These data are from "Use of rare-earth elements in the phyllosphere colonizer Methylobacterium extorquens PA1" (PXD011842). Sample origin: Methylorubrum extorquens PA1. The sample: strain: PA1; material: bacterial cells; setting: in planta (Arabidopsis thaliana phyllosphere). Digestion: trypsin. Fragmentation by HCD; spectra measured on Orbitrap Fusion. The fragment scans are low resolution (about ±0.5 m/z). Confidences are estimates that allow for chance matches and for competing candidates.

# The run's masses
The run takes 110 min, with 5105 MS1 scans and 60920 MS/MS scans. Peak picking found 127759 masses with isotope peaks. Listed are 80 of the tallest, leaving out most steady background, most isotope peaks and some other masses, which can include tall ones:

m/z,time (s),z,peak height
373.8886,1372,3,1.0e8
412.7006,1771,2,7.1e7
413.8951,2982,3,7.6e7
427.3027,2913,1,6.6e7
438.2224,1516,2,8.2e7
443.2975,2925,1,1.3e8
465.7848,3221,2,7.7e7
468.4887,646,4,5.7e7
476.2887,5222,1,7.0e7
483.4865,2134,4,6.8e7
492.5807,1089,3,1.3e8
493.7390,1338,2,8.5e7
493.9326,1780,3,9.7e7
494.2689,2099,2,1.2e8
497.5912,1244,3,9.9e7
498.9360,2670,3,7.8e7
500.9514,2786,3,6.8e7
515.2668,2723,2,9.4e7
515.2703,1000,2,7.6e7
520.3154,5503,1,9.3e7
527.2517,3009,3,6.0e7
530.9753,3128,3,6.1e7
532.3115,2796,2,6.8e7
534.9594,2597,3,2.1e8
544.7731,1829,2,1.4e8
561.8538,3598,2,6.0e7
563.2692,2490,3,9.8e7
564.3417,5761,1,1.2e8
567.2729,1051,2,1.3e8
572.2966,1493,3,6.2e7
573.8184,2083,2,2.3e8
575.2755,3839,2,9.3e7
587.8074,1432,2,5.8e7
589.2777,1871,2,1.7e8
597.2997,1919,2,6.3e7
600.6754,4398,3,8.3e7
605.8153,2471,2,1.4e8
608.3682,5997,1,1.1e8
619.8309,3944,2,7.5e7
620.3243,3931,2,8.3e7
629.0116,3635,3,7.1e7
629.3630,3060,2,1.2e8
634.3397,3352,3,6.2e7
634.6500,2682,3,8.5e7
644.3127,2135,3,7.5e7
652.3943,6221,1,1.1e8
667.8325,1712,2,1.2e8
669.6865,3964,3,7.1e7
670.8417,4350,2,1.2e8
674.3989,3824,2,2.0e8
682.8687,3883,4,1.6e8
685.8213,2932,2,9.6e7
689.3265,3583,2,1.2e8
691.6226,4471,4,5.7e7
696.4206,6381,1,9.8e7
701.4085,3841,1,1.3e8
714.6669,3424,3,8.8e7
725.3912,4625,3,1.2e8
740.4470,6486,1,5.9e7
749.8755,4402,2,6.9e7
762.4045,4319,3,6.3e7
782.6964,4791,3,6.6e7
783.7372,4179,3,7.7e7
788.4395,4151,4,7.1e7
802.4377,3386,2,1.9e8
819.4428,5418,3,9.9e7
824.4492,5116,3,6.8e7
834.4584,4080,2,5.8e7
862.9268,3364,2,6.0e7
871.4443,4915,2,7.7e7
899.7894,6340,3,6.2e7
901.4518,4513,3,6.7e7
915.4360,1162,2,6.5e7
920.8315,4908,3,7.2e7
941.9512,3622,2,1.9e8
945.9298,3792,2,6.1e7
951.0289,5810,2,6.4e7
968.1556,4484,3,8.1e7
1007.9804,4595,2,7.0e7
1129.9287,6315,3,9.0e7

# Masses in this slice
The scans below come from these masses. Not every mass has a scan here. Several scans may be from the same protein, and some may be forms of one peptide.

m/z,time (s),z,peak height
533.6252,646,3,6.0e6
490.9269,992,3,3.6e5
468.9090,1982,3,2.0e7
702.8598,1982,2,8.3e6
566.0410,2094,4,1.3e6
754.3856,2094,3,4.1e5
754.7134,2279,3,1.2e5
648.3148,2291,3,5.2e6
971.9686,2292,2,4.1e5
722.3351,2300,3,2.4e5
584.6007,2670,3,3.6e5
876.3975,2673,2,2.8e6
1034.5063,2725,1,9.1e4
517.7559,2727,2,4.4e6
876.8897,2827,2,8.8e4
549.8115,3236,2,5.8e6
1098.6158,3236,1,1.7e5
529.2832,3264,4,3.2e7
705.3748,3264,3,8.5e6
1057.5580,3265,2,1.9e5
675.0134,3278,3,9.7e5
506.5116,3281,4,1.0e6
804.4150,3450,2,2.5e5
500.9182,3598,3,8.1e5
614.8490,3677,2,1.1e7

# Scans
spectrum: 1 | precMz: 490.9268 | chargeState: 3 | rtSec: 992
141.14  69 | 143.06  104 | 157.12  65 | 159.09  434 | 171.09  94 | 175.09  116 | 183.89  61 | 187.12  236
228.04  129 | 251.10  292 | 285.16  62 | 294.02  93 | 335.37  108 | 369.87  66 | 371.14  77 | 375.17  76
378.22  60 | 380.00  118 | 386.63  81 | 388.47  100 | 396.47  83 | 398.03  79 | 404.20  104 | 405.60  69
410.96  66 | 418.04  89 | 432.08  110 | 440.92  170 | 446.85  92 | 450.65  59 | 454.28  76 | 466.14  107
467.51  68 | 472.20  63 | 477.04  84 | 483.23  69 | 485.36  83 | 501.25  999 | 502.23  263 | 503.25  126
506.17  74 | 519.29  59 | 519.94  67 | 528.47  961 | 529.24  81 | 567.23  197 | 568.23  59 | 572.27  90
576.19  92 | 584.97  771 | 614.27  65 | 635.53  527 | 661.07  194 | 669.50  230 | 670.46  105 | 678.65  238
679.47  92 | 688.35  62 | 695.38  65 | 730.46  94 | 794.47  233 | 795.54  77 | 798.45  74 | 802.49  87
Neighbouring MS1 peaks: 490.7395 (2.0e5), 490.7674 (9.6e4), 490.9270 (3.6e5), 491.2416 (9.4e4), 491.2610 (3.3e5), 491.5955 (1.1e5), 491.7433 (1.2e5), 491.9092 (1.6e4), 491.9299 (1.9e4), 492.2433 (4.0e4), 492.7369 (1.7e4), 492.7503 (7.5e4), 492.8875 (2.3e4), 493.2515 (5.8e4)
Match: GGSTLTREPAPTQR
Estimated probability: 99%
Source protein: Lysozyme inhibitor LprI N-terminal domain-containing protein (KEC54_15980, A0AAX3W9J9, Methylorubrum extorquens)
Peak assignments: 175.09 y(1) | 404.20 y(3) | 501.25 y(4) | 251.10 y(4)²⁺ | 572.27 y(5) | 669.50 y(6) | 335.37 y(6)²⁺ | 798.45 y(7) | 528.47 y(9)²⁺ | 635.53 y(11)²⁺ | 802.49 b(8) | 157.12 y(1)-H2O | 483.23 y(4)-H2O | 584.97 y(10)²⁺ or b(12)²⁺ | 502.23 y(4) isotope | 670.46 y(6) isotope

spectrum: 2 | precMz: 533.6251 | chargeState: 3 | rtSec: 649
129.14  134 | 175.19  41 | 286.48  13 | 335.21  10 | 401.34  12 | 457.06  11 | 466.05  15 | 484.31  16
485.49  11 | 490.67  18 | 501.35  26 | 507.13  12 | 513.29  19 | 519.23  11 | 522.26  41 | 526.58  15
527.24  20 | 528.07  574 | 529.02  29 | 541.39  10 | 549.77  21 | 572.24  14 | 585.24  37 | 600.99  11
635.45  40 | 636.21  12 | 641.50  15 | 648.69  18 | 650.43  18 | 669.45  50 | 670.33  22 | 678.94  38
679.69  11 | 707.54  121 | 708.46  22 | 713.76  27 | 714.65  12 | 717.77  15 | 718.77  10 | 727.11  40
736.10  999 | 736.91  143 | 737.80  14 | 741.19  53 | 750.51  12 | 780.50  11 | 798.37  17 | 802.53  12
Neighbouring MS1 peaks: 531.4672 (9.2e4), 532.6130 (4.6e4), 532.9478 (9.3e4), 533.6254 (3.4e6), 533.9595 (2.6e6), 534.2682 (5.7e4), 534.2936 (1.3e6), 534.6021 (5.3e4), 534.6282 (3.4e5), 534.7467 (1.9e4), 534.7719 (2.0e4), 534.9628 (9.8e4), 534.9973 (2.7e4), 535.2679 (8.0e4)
Compared with scan 1, this peptide measures about 128.09 Da heavier. Shared peaks include scan 1's y(1), y(4), y(6) and y(11)²⁺.
Match: KGGSTLTREPAPTQR
Estimated probability: 99%
Source protein: Lysozyme inhibitor LprI N-terminal domain-containing protein (KEC54_15980, A0AAX3W9J9, Methylorubrum extorquens)
Peak assignments: 175.19 y(1) | 501.35 y(4) | 669.45 y(6) | 585.24 y(10)²⁺ | 635.45 y(11)²⁺ | 678.94 y(12)²⁺ | 707.54 y(13)²⁺ | 736.10 y(14)²⁺ | 549.77 b(11)²⁺ | 727.11 y(14)-H2O²⁺ | 670.33 y(6) isotope

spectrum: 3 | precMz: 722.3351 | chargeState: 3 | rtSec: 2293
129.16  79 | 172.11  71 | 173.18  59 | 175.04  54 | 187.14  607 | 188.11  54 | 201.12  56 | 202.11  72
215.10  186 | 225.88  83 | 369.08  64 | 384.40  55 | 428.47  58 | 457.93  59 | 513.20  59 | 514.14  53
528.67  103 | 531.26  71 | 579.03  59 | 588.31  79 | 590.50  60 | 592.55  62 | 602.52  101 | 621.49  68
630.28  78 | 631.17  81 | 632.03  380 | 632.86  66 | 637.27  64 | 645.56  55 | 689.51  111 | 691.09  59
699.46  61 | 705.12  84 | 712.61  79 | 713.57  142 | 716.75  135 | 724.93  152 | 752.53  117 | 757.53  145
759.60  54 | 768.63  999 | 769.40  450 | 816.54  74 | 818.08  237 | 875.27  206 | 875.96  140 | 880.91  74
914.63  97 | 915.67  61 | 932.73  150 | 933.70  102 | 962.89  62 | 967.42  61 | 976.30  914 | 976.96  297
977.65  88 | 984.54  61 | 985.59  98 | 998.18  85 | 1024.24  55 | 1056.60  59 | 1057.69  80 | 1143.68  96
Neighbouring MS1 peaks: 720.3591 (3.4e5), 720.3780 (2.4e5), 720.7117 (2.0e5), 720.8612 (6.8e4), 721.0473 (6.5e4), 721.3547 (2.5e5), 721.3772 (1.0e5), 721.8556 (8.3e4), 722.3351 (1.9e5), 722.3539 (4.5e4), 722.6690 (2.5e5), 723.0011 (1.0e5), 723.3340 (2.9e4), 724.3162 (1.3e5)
Match: TLSDNVSADAC(cam)LNSERGAER
Estimated probability: 99%
Source protein: Lysozyme inhibitor LprI N-terminal domain-containing protein (KEC54_15980, A0AAX3W9J9, Methylorubrum extorquens)
Peak assignments: 175.04 y(1) | 588.31 y(5) | 632.03 y(11)²⁺ | 689.51 y(12)²⁺ | 768.63 y(14)²⁺ | 818.08 y(15)²⁺ | 932.73 y(17)²⁺ | 976.30 y(18)²⁺ | 215.10 b(2) | 531.26 b(5) | 630.28 b(6) | 513.20 b(5)-H2O | 187.14 a(2) | 724.93 y(13)²⁺ or b(14)²⁺ | 875.27 y(16)²⁺ or a(9)

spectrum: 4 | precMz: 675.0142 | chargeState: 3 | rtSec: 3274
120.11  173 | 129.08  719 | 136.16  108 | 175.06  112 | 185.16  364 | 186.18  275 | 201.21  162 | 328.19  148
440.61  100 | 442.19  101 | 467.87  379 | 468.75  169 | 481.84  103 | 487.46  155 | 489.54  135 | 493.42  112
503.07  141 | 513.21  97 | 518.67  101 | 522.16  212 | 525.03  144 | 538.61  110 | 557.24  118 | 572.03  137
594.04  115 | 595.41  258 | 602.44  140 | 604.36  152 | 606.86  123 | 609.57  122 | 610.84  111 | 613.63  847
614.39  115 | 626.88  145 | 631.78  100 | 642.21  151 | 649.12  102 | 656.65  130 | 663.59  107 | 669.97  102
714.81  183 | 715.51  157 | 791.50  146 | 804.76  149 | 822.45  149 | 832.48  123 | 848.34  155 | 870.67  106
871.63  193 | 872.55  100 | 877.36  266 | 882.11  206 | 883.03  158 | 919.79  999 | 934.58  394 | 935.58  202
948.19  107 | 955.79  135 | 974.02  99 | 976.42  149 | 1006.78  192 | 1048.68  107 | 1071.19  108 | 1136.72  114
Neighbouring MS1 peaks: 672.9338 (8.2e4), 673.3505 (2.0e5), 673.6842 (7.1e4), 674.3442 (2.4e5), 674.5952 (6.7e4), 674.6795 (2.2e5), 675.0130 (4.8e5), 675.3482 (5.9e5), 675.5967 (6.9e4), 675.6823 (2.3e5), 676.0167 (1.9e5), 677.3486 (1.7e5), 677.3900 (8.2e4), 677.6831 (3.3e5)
Match: GKPTQDDYALGGFADALKR
Estimated probability: 99%
Source protein: Invasion associated locus b family protein (KEC54_18135, A0AAX3WA76, Methylorubrum extorquens)
Peak assignments: 175.06 y(1) | 487.46 y(4) | 934.58 y(9) | 467.87 y(9)²⁺ | 919.79 y(17)²⁺ | 613.63 y(17)³⁺ | 976.42 b(9) | 804.76 b(16)²⁺ | 602.44 y(5) or b(12)²⁺ | 877.36 y(8) or a(8) | 120.11 immonium F | 136.16 immonium Y | 935.58 y(9) isotope

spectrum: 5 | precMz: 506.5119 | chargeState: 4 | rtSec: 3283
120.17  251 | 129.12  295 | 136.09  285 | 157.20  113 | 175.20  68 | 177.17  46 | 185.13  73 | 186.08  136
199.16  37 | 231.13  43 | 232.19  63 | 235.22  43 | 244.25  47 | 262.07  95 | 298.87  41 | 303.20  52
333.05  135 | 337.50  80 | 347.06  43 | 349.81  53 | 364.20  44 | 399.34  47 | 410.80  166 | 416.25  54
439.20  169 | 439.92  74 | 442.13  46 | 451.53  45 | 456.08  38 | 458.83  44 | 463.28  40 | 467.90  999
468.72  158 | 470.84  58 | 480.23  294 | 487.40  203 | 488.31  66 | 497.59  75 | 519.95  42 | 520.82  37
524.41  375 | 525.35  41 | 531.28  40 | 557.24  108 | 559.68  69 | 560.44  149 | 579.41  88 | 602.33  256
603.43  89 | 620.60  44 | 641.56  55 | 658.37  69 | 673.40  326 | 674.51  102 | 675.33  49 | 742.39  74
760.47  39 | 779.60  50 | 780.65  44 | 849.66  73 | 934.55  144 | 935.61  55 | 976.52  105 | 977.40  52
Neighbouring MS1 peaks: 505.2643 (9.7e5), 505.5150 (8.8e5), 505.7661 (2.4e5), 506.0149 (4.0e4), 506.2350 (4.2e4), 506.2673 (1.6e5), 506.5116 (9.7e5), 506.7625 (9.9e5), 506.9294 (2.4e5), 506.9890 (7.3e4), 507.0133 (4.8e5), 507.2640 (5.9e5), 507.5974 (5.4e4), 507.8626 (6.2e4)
Same neutral mass as scan 4, in a different charge state and at about the same time. Recurring here: scan 4's b(9), y(1), y(4), y(9) and y(9)²⁺.
Match: GKPTQDDYALGGFADALKR
Estimated probability: 99%
Source protein: Invasion associated locus b family protein (KEC54_18135, A0AAX3WA76, Methylorubrum extorquens)
Peak assignments: 175.20 y(1) | 303.20 y(2) | 416.25 y(3) | 487.40 y(4) | 244.25 y(4)²⁺ | 602.33 y(5) | 673.40 y(6) | 337.50 y(6)²⁺ | 410.80 y(7)²⁺ | 439.20 y(8)²⁺ | 934.55 y(9) | 467.90 y(9)²⁺ | 524.41 y(10)²⁺ | 641.56 y(12)²⁺ | 186.08 b(2) | 742.39 b(7) | 976.52 b(9) | 157.20 y(1)-H2O | 120.17 immonium F | 136.09 immonium Y | 488.31 y(4) isotope | 603.43 y(5) isotope | 674.51 y(6) isotope | 935.61 y(9) isotope | 977.40 b(9) isotope

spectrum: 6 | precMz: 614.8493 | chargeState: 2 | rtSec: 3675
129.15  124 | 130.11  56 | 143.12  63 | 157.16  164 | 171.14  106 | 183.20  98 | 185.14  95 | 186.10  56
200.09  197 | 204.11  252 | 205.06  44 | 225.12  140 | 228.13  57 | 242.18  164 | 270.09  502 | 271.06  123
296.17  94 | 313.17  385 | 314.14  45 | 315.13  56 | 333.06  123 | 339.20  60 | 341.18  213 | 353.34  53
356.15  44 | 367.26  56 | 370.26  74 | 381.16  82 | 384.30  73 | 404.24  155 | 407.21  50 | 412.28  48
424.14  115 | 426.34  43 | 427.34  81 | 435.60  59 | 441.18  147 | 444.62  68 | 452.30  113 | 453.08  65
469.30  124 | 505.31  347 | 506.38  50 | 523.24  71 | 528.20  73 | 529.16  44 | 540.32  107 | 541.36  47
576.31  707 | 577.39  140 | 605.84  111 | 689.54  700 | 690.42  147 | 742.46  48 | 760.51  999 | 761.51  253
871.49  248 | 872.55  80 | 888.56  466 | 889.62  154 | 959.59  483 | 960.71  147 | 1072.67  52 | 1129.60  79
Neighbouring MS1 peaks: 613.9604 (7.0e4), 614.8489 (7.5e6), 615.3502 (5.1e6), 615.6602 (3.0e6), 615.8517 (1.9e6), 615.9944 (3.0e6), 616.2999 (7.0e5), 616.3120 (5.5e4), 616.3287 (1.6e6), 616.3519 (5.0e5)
Match: VGLAQAIATAEGK
Estimated probability: 99%
Source protein: PepSY domain-containing protein (KEC54_22350, A0AAX3WCC1, Methylorubrum extorquens)
Peak assignments: 204.11 y(2) | 404.24 y(4) | 505.31 y(5) | 576.31 y(6) | 689.54 y(7) | 760.51 y(8) | 888.56 y(9) | 959.59 y(10) | 1072.67 y(11) | 1129.60 y(12) | 157.16 b(2) | 270.09 b(3) | 341.18 b(4) | 469.30 b(5) | 540.32 b(6) | 315.13 y(3)-H2O | 742.46 y(8)-H2O | 871.49 y(9)-NH3 | 452.30 b(5)-NH3 | 523.24 b(6)-NH3 | 242.18 a(3) | 313.17 a(4) | 129.15 a(2) or y(1)-H2O | 605.84 p-H2O²⁺ | 506.38 y(5) isotope | 541.36 b(6) isotope | 577.39 y(6) isotope | 690.42 y(7) isotope | 761.51 y(8) isotope | 872.55 y(9)-NH3 isotope | 889.62 y(9) isotope | 960.71 y(10) isotope

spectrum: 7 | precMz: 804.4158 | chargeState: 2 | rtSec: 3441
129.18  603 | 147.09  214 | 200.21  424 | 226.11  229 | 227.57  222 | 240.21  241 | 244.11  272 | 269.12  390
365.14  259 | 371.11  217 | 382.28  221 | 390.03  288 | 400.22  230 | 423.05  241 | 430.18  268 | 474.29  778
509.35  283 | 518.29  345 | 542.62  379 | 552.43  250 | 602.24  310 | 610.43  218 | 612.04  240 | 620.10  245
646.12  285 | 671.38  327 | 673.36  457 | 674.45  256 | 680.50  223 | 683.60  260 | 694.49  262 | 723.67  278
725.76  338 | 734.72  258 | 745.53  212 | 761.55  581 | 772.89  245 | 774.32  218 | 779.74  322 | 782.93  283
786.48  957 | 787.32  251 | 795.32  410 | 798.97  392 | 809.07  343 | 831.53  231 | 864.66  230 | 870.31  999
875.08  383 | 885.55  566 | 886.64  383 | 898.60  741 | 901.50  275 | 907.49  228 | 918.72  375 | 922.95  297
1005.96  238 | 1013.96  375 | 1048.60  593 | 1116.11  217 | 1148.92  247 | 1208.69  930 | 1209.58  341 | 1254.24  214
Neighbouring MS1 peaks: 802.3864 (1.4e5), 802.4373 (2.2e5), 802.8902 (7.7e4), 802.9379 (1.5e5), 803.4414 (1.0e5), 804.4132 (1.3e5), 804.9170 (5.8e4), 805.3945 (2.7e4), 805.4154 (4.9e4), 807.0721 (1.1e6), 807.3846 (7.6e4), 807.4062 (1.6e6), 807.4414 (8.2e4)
Match: none found

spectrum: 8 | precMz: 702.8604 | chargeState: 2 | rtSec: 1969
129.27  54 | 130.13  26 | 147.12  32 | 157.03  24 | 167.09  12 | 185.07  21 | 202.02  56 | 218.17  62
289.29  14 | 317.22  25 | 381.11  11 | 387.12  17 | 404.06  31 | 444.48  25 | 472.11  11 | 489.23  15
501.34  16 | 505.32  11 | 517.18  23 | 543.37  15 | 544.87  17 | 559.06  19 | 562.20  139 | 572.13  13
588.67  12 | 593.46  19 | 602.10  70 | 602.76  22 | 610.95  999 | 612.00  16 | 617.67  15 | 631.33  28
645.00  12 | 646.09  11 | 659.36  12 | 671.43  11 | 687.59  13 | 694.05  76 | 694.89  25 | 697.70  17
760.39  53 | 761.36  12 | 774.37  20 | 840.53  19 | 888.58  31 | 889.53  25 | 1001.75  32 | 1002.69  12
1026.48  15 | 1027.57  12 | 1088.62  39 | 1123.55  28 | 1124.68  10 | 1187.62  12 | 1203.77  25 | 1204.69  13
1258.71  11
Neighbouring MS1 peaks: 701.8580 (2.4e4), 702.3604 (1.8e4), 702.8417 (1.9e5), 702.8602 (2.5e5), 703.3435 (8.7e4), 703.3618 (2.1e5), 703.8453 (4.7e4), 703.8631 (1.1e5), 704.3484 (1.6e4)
Match: SNSDLKEWQVAK
Estimated probability: 99%
Source protein: PepSY domain-containing protein (KEC54_22350, A0AAX3WCC1, Methylorubrum extorquens)
Peak assignments: 147.12 y(1) | 218.17 y(2) | 317.22 y(3) | 631.33 y(5) | 760.39 y(6) | 888.58 y(7) | 1001.75 y(8) | 1203.77 y(10) | 202.02 b(2) | 404.06 b(4) | 517.18 b(5) | 1088.62 b(9) | 129.27 y(1)-H2O | 185.07 b(2)-NH3 | 694.05 p-H2O²⁺ | 761.36 y(6) isotope | 1002.69 y(8) isotope | 1204.69 y(10) isotope

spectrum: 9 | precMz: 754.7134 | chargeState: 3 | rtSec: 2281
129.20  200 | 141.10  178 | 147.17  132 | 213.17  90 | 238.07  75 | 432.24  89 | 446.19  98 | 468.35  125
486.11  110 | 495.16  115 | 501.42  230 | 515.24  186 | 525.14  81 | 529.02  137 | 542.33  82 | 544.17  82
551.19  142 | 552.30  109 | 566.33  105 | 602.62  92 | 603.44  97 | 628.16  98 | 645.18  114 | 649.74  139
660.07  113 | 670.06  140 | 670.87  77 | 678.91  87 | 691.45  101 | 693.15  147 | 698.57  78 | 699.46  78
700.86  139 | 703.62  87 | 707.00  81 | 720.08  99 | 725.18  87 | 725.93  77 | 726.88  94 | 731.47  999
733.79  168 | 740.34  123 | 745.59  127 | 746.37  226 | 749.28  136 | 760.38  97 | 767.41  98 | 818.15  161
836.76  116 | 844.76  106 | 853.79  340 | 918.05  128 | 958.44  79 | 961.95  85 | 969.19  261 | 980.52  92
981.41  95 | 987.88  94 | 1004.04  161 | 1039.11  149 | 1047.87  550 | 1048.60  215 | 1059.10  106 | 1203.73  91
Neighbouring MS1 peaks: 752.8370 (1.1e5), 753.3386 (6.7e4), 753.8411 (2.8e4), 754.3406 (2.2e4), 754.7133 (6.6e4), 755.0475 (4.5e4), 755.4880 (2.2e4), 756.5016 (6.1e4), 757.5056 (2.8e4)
Relative to scan 8, this peptide measures about 857.41 Da heavier. The peaks in common include that scan's y(1), y(6) and y(10).
Match: APSATEATKSN(deam)SDLKEWQVAK
Estimated probability: 95%
Source protein: PepSY domain-containing protein (KEC54_22350, A0AAX3WCC1, Methylorubrum extorquens)
Peak assignments: 147.17 y(1) | 760.38 y(6) | 501.42 y(8)²⁺ | 1203.73 y(10) | 602.62 y(10)²⁺ | 660.07 y(11)²⁺ | 703.62 y(12)²⁺ | 767.41 y(13)²⁺ | 818.15 y(14)²⁺ | 853.79 y(15)²⁺ | 918.05 y(16)²⁺ | 1004.04 y(18)²⁺ | 1047.87 y(19)²⁺ | 731.47 y(20)³⁺ | 628.16 b(7) | 238.07 b(3)-H2O | 678.91 b(14)-H2O²⁺ | 141.10 a(2)

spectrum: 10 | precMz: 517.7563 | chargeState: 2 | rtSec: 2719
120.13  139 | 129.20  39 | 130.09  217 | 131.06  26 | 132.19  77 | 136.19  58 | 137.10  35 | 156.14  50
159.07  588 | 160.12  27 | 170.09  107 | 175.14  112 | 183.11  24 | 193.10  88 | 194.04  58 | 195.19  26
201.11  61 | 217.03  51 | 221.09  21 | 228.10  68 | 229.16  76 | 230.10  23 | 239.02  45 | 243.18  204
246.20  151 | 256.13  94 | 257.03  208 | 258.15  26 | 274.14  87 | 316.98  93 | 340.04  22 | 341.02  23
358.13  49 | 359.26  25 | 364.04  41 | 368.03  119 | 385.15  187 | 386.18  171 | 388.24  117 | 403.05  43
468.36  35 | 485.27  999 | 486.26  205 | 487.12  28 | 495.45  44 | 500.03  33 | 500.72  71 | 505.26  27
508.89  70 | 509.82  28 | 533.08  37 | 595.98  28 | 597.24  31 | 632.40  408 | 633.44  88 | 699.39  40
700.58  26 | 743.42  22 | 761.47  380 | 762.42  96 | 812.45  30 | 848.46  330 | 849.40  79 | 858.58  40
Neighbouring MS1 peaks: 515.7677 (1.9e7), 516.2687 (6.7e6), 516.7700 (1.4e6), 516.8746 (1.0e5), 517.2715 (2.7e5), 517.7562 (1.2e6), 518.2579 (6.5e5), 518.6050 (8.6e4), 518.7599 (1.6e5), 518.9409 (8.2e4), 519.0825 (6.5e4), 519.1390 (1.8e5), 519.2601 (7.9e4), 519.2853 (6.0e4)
Match: WSEFPAAAR
Estimated probability: 99%
Source protein: Lysozyme inhibitor LprI N-terminal domain-containing protein (KEC54_15980, A0AAX3W9J9, Methylorubrum extorquens)
Peak assignments: 175.14 y(1) | 246.20 y(2) | 388.24 y(4) | 485.27 y(5) | 243.18 y(5)²⁺ | 632.40 y(6) | 316.98 y(6)²⁺ | 761.47 y(7) | 848.46 y(8) | 274.14 b(2) | 229.16 y(2)-NH3 | 468.36 y(5)-NH3 | 743.42 y(7)-H2O | 256.13 b(2)-H2O | 385.15 b(3)-H2O | 120.13 immonium F | 486.26 y(5) isotope | 633.44 y(6) isotope | 762.42 y(7) isotope | 849.40 y(8) isotope

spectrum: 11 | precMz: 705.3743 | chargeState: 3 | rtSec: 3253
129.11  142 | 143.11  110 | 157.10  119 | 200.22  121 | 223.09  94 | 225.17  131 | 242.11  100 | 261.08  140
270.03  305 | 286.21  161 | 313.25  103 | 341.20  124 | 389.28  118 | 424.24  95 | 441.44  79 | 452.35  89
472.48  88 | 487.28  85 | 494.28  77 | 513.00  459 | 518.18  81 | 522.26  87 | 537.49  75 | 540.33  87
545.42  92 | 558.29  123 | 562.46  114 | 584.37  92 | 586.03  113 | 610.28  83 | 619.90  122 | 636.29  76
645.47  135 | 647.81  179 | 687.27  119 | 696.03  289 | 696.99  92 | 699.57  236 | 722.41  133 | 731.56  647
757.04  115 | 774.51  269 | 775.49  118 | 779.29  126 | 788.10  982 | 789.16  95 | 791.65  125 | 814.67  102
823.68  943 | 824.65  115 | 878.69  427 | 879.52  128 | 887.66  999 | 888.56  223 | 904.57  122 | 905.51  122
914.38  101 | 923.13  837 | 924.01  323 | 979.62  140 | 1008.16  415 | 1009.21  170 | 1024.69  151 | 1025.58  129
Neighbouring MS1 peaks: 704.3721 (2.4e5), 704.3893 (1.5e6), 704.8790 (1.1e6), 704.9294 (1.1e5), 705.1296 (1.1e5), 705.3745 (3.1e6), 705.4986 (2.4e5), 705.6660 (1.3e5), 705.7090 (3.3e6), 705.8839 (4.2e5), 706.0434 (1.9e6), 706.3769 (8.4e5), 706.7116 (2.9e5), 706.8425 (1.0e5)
Against scan 6, the neutral mass is about 885.42 Da heavier. Shared peaks include scan 6's b(2), b(3), b(4) and b(6).
Match: VGLAQAIATAEGKAEGEEKGGK
Estimated probability: 99%
Source protein: PepSY domain-containing protein (KEC54_22350, A0AAX3WCC1, Methylorubrum extorquens)
Peak assignments: 261.08 y(3) | 389.28 y(4) | 518.18 y(5) | 904.57 y(9) | 545.42 y(11)²⁺ | 645.47 y(13)²⁺ | 696.03 y(14)²⁺ | 731.56 y(15)²⁺ | 788.10 y(16)²⁺ | 823.68 y(17)²⁺ | 887.66 y(18)²⁺ | 923.13 y(19)²⁺ | 979.62 y(20)²⁺ | 1008.16 y(21)²⁺ | 157.10 b(2) | 270.03 b(3) | 341.20 b(4) | 540.33 b(6) | 513.00 b(11)²⁺ | 522.26 b(6)-H2O | 242.11 a(3) | 441.44 a(5) | 129.11 a(2) or y(1)-H2O | 699.57 p-H2O³⁺

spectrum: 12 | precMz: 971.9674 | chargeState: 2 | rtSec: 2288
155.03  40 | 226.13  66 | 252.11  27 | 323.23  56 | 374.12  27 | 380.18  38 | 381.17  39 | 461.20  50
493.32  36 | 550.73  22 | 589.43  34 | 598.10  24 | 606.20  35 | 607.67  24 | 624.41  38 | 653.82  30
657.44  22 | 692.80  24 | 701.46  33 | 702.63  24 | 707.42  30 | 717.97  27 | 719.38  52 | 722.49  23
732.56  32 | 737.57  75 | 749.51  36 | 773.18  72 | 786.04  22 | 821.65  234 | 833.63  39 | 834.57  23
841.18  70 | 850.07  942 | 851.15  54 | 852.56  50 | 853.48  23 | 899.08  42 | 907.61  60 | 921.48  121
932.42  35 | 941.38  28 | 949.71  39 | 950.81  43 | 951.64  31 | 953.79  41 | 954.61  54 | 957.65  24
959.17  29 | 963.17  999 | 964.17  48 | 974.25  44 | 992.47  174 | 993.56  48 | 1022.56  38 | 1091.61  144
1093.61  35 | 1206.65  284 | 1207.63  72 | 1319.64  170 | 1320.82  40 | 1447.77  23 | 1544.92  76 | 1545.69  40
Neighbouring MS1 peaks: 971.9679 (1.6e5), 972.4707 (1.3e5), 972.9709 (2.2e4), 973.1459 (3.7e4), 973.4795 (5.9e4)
Match: EDGPPKLDVAATC(cam)QSAQR
Estimated probability: 99%
Source protein: Lysozyme inhibitor LprI N-terminal domain-containing protein (KEC54_15980, A0AAX3W9J9, Methylorubrum extorquens)
Peak assignments: 374.12 y(3) | 461.20 y(4) | 589.43 y(5) | 749.51 y(6) | 921.48 y(8) | 992.47 y(9) | 1091.61 y(10) | 1206.65 y(11) | 1319.64 y(12) | 1447.77 y(13) | 1544.92 y(14) | 773.18 y(14)²⁺ | 821.65 y(15)²⁺ | 850.07 y(16)²⁺ | 907.61 y(17)²⁺ | 624.41 b(6) | 737.57 b(7) | 852.56 b(8) | 1022.56 b(10) | 1093.61 b(11) | 381.17 b(4)-H2O | 719.38 b(7)-H2O | 963.17 p-H2O²⁺ | 853.48 b(8) isotope | 993.56 y(9) isotope | 1207.63 y(11) isotope | 1320.82 y(12) isotope

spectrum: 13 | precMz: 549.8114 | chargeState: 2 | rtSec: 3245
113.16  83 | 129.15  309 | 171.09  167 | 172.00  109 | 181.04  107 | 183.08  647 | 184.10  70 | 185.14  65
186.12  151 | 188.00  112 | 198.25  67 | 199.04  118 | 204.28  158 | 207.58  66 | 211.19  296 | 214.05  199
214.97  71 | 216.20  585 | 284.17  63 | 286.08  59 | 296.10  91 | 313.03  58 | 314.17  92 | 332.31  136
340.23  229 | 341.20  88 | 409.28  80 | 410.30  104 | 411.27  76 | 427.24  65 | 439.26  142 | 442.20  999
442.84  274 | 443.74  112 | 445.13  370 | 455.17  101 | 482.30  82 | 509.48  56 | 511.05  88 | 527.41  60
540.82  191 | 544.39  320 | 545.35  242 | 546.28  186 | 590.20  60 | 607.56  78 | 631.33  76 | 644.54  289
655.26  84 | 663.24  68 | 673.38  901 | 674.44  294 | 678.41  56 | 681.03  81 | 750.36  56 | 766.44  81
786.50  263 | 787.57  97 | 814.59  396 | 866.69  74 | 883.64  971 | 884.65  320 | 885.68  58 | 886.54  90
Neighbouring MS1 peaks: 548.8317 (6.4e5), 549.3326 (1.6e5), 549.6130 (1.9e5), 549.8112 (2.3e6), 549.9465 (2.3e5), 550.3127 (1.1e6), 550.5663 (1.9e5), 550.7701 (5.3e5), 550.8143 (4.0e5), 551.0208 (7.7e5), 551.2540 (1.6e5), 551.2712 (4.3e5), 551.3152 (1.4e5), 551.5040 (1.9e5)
Match: TNPIEVLQGK
Estimated probability: 99%
Source protein: Lysozyme inhibitor LprI N-terminal domain-containing protein (KEC54_15980, A0AAX3W9J9, Methylorubrum extorquens)
Peak assignments: 204.28 y(2) | 332.31 y(3) | 445.13 y(4) | 544.39 y(5) | 673.38 y(6) | 786.50 y(7) | 883.64 y(8) | 442.20 y(8)²⁺ | 216.20 b(2) | 313.03 b(3) | 129.15 y(1)-H2O | 186.12 y(2)-H2O | 314.17 y(3)-H2O | 427.24 y(4)-H2O | 866.69 y(8)-NH3 | 198.25 b(2)-H2O | 199.04 b(2)-NH3 | 296.10 b(3)-NH3 | 409.28 b(4)-NH3 | 750.36 b(7)-NH3 | 188.00 a(2) | 540.82 p-H2O²⁺ | 674.44 y(6) isotope | 787.57 y(7) isotope | 884.65 y(8) isotope

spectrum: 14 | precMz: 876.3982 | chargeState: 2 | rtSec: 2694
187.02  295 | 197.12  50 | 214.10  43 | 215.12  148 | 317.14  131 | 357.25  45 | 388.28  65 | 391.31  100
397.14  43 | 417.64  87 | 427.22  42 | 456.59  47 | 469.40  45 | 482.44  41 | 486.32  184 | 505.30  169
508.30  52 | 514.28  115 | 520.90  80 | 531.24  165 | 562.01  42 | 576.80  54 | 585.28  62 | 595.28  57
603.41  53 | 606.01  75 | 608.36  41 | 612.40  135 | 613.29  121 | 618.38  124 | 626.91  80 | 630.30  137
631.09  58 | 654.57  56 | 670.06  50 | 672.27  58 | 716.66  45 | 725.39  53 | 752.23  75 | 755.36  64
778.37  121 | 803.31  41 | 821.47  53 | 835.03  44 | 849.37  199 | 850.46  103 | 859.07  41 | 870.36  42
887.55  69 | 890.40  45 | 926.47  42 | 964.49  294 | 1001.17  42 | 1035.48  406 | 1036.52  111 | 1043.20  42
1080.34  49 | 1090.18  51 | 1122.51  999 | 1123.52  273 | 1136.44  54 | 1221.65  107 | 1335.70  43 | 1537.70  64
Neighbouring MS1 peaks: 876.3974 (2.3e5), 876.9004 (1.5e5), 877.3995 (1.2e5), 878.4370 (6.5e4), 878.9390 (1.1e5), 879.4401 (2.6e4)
Against scan 3, this peptide measures about 413.20 Da lighter. The peaks in common include scan 3's b(2), b(5) and b(6). Shifted by that mass, divided by the ion's charge: scan 3's y(14)²⁺ to 562.01 (y(10)²⁺ here).
Match: TLSDNVSADAC(cam)LNSER
Estimated probability: 99%
Source protein: Lysozyme inhibitor LprI N-terminal domain-containing protein (KEC54_15980, A0AAX3W9J9, Methylorubrum extorquens)
Peak assignments: 391.31 y(3) | 505.30 y(4) | 618.38 y(5) | 778.37 y(6) | 849.37 y(7) | 964.49 y(8) | 1035.48 y(9) | 1122.51 y(10) | 562.01 y(10)²⁺ | 1221.65 y(11) | 1335.70 y(12) | 1537.70 y(14) | 215.12 b(2) | 531.24 b(5) | 630.30 b(6) | 197.12 b(2)-H2O | 514.28 b(5)-NH3 | 612.40 b(6)-H2O | 850.46 y(7) isotope | 1036.52 y(9) isotope | 1123.52 y(10) isotope

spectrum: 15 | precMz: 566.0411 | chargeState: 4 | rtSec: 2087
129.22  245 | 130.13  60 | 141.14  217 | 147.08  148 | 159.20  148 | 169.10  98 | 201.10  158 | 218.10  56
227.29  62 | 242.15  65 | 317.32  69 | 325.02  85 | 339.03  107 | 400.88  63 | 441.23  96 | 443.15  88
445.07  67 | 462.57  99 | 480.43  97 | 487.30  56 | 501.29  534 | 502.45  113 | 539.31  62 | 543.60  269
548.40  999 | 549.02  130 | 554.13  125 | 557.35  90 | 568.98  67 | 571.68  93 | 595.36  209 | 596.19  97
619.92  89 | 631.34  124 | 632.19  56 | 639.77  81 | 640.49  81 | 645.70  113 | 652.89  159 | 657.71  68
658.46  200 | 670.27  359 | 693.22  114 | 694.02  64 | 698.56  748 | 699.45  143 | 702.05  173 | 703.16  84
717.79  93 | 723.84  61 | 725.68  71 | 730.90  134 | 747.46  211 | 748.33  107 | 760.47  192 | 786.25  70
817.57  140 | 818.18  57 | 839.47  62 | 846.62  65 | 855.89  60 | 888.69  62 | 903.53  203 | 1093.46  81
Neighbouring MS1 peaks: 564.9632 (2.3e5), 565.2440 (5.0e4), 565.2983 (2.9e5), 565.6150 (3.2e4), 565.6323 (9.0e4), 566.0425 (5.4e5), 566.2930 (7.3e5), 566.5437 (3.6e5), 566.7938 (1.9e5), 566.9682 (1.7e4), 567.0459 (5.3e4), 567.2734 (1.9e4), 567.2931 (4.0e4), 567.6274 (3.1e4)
Against scan 8, this peptide measures about 856.43 Da heavier. Recurring here: scan 8's y(1), y(2), y(3), y(5), y(6) and y(7).
Match: APSATEATKSNSDLKEWQVAK
Estimated probability: 99%
Source protein: PepSY domain-containing protein (KEC54_22350, A0AAX3WCC1, Methylorubrum extorquens)
Peak assignments: 147.08 y(1) | 218.10 y(2) | 317.32 y(3) | 631.34 y(5) | 760.47 y(6) | 888.69 y(7) | 817.57 y(14)²⁺ | 698.56 y(19)³⁺ | 730.90 y(20)³⁺ | 169.10 b(2) | 557.35 b(6) | 201.10 y(2)-NH3 | 839.47 b(9)-H2O | 141.14 a(2) | 501.29 y(8)²⁺ or b(15)³⁺ | 632.19 y(5) isotope

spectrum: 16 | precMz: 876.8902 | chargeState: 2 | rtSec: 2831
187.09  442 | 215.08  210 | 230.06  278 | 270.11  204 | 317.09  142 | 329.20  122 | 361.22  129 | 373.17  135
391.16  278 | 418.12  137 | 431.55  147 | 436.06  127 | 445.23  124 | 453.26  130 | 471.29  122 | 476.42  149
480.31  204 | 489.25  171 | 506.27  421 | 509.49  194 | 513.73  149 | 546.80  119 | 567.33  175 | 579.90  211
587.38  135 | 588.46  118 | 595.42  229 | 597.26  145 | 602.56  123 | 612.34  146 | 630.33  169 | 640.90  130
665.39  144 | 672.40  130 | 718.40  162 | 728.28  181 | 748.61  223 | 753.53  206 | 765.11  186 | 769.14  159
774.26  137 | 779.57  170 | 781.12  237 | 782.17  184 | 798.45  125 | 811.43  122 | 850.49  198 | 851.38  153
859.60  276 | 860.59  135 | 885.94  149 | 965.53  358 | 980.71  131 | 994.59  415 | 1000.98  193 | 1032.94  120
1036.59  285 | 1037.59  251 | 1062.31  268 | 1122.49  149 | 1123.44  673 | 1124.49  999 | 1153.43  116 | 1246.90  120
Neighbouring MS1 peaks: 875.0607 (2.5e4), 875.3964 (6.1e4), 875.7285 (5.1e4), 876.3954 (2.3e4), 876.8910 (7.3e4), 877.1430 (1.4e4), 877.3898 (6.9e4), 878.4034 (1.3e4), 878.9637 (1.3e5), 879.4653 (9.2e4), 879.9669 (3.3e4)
Relative to scan 14, this peptide measures about 0.98 Da heavier. Recurring here: that scan's b(2), b(6) and y(3).
Match: TLSDNVSADAC(cam)LN(deam)SER
Estimated probability: 98%
Source protein: Lysozyme inhibitor LprI N-terminal domain-containing protein (KEC54_15980, A0AAX3W9J9, Methylorubrum extorquens)
Peak assignments: 391.16 y(3) | 506.27 y(4) | 779.57 y(6) | 850.49 y(7) | 965.53 y(8) | 1036.59 y(9) | 1123.44 y(10) | 215.08 b(2) | 630.33 b(6) | 373.17 y(3)-H2O | 489.25 y(4)-NH3 | 612.34 b(6)-H2O | 187.09 a(2)

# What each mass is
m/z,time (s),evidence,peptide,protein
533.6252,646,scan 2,KGGSTLTREPAPTQR,Lysozyme inhibitor LprI N-terminal domain-containing protein (A0AAX3W9J9)
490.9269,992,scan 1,GGSTLTREPAPTQR,Lysozyme inhibitor LprI N-terminal domain-containing protein (A0AAX3W9J9)
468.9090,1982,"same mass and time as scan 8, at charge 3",SNSDLKEWQVAK,PepSY domain-containing protein (A0AAX3WCC1)
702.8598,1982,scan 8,SNSDLKEWQVAK,PepSY domain-containing protein (A0AAX3WCC1)
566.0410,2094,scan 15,APSATEATKSNSDLKEWQVAK,PepSY domain-containing protein (A0AAX3WCC1)
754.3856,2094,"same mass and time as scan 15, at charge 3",APSATEATKSNSDLKEWQVAK,PepSY domain-containing protein (A0AAX3WCC1)
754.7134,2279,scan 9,APSATEATKSN(deam)SDLKEWQVAK,PepSY domain-containing protein (A0AAX3WCC1)
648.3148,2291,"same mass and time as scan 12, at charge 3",EDGPPKLDVAATC(cam)QSAQR,Lysozyme inhibitor LprI N-terminal domain-containing protein (A0AAX3W9J9)
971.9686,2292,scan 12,EDGPPKLDVAATC(cam)QSAQR,Lysozyme inhibitor LprI N-terminal domain-containing protein (A0AAX3W9J9)
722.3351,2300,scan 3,TLSDNVSADAC(cam)LNSERGAER,Lysozyme inhibitor LprI N-terminal domain-containing protein (A0AAX3W9J9)
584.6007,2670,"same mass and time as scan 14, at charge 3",TLSDNVSADAC(cam)LNSER,Lysozyme inhibitor LprI N-terminal domain-containing protein (A0AAX3W9J9)
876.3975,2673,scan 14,TLSDNVSADAC(cam)LNSER,Lysozyme inhibitor LprI N-terminal domain-containing protein (A0AAX3W9J9)
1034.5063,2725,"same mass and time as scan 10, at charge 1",WSEFPAAAR,Lysozyme inhibitor LprI N-terminal domain-containing protein (A0AAX3W9J9)
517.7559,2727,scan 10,WSEFPAAAR,Lysozyme inhibitor LprI N-terminal domain-containing protein (A0AAX3W9J9)
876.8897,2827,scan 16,TLSDNVSADAC(cam)LN(deam)SER,Lysozyme inhibitor LprI N-terminal domain-containing protein (A0AAX3W9J9)
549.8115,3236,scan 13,TNPIEVLQGK,Lysozyme inhibitor LprI N-terminal domain-containing protein (A0AAX3W9J9)
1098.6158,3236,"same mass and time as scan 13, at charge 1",TNPIEVLQGK,Lysozyme inhibitor LprI N-terminal domain-containing protein (A0AAX3W9J9)
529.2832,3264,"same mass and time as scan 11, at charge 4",VGLAQAIATAEGKAEGEEKGGK,PepSY domain-containing protein (A0AAX3WCC1)
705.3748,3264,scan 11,VGLAQAIATAEGKAEGEEKGGK,PepSY domain-containing protein (A0AAX3WCC1)
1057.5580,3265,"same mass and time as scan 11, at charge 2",VGLAQAIATAEGKAEGEEKGGK,PepSY domain-containing protein (A0AAX3WCC1)
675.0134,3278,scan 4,GKPTQDDYALGGFADALKR,Invasion associated locus b family protein (A0AAX3WA76)
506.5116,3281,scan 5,GKPTQDDYALGGFADALKR,Invasion associated locus b family protein (A0AAX3WA76)
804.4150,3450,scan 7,unknown,-
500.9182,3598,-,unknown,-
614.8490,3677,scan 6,VGLAQAIATAEGK,PepSY domain-containing protein (A0AAX3WCC1)

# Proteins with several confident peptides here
- Scans 1, 2, 3, 10, 12, 13, 14 and 16: 7 peptides of Lysozyme inhibitor LprI N-terminal domain-containing protein (KEC54_15980, A0AAX3W9J9, Methylorubrum extorquens). These scans cover residues 24-41, 45-64, 70-78 and 131-155 of its 155 residues.
- Scans 6, 8, 9, 11 and 15: 4 peptides of PepSY domain-containing protein (KEC54_22350, A0AAX3WCC1, Methylorubrum extorquens). These scans cover residues 39-59 and 63-84 of its 205 residues.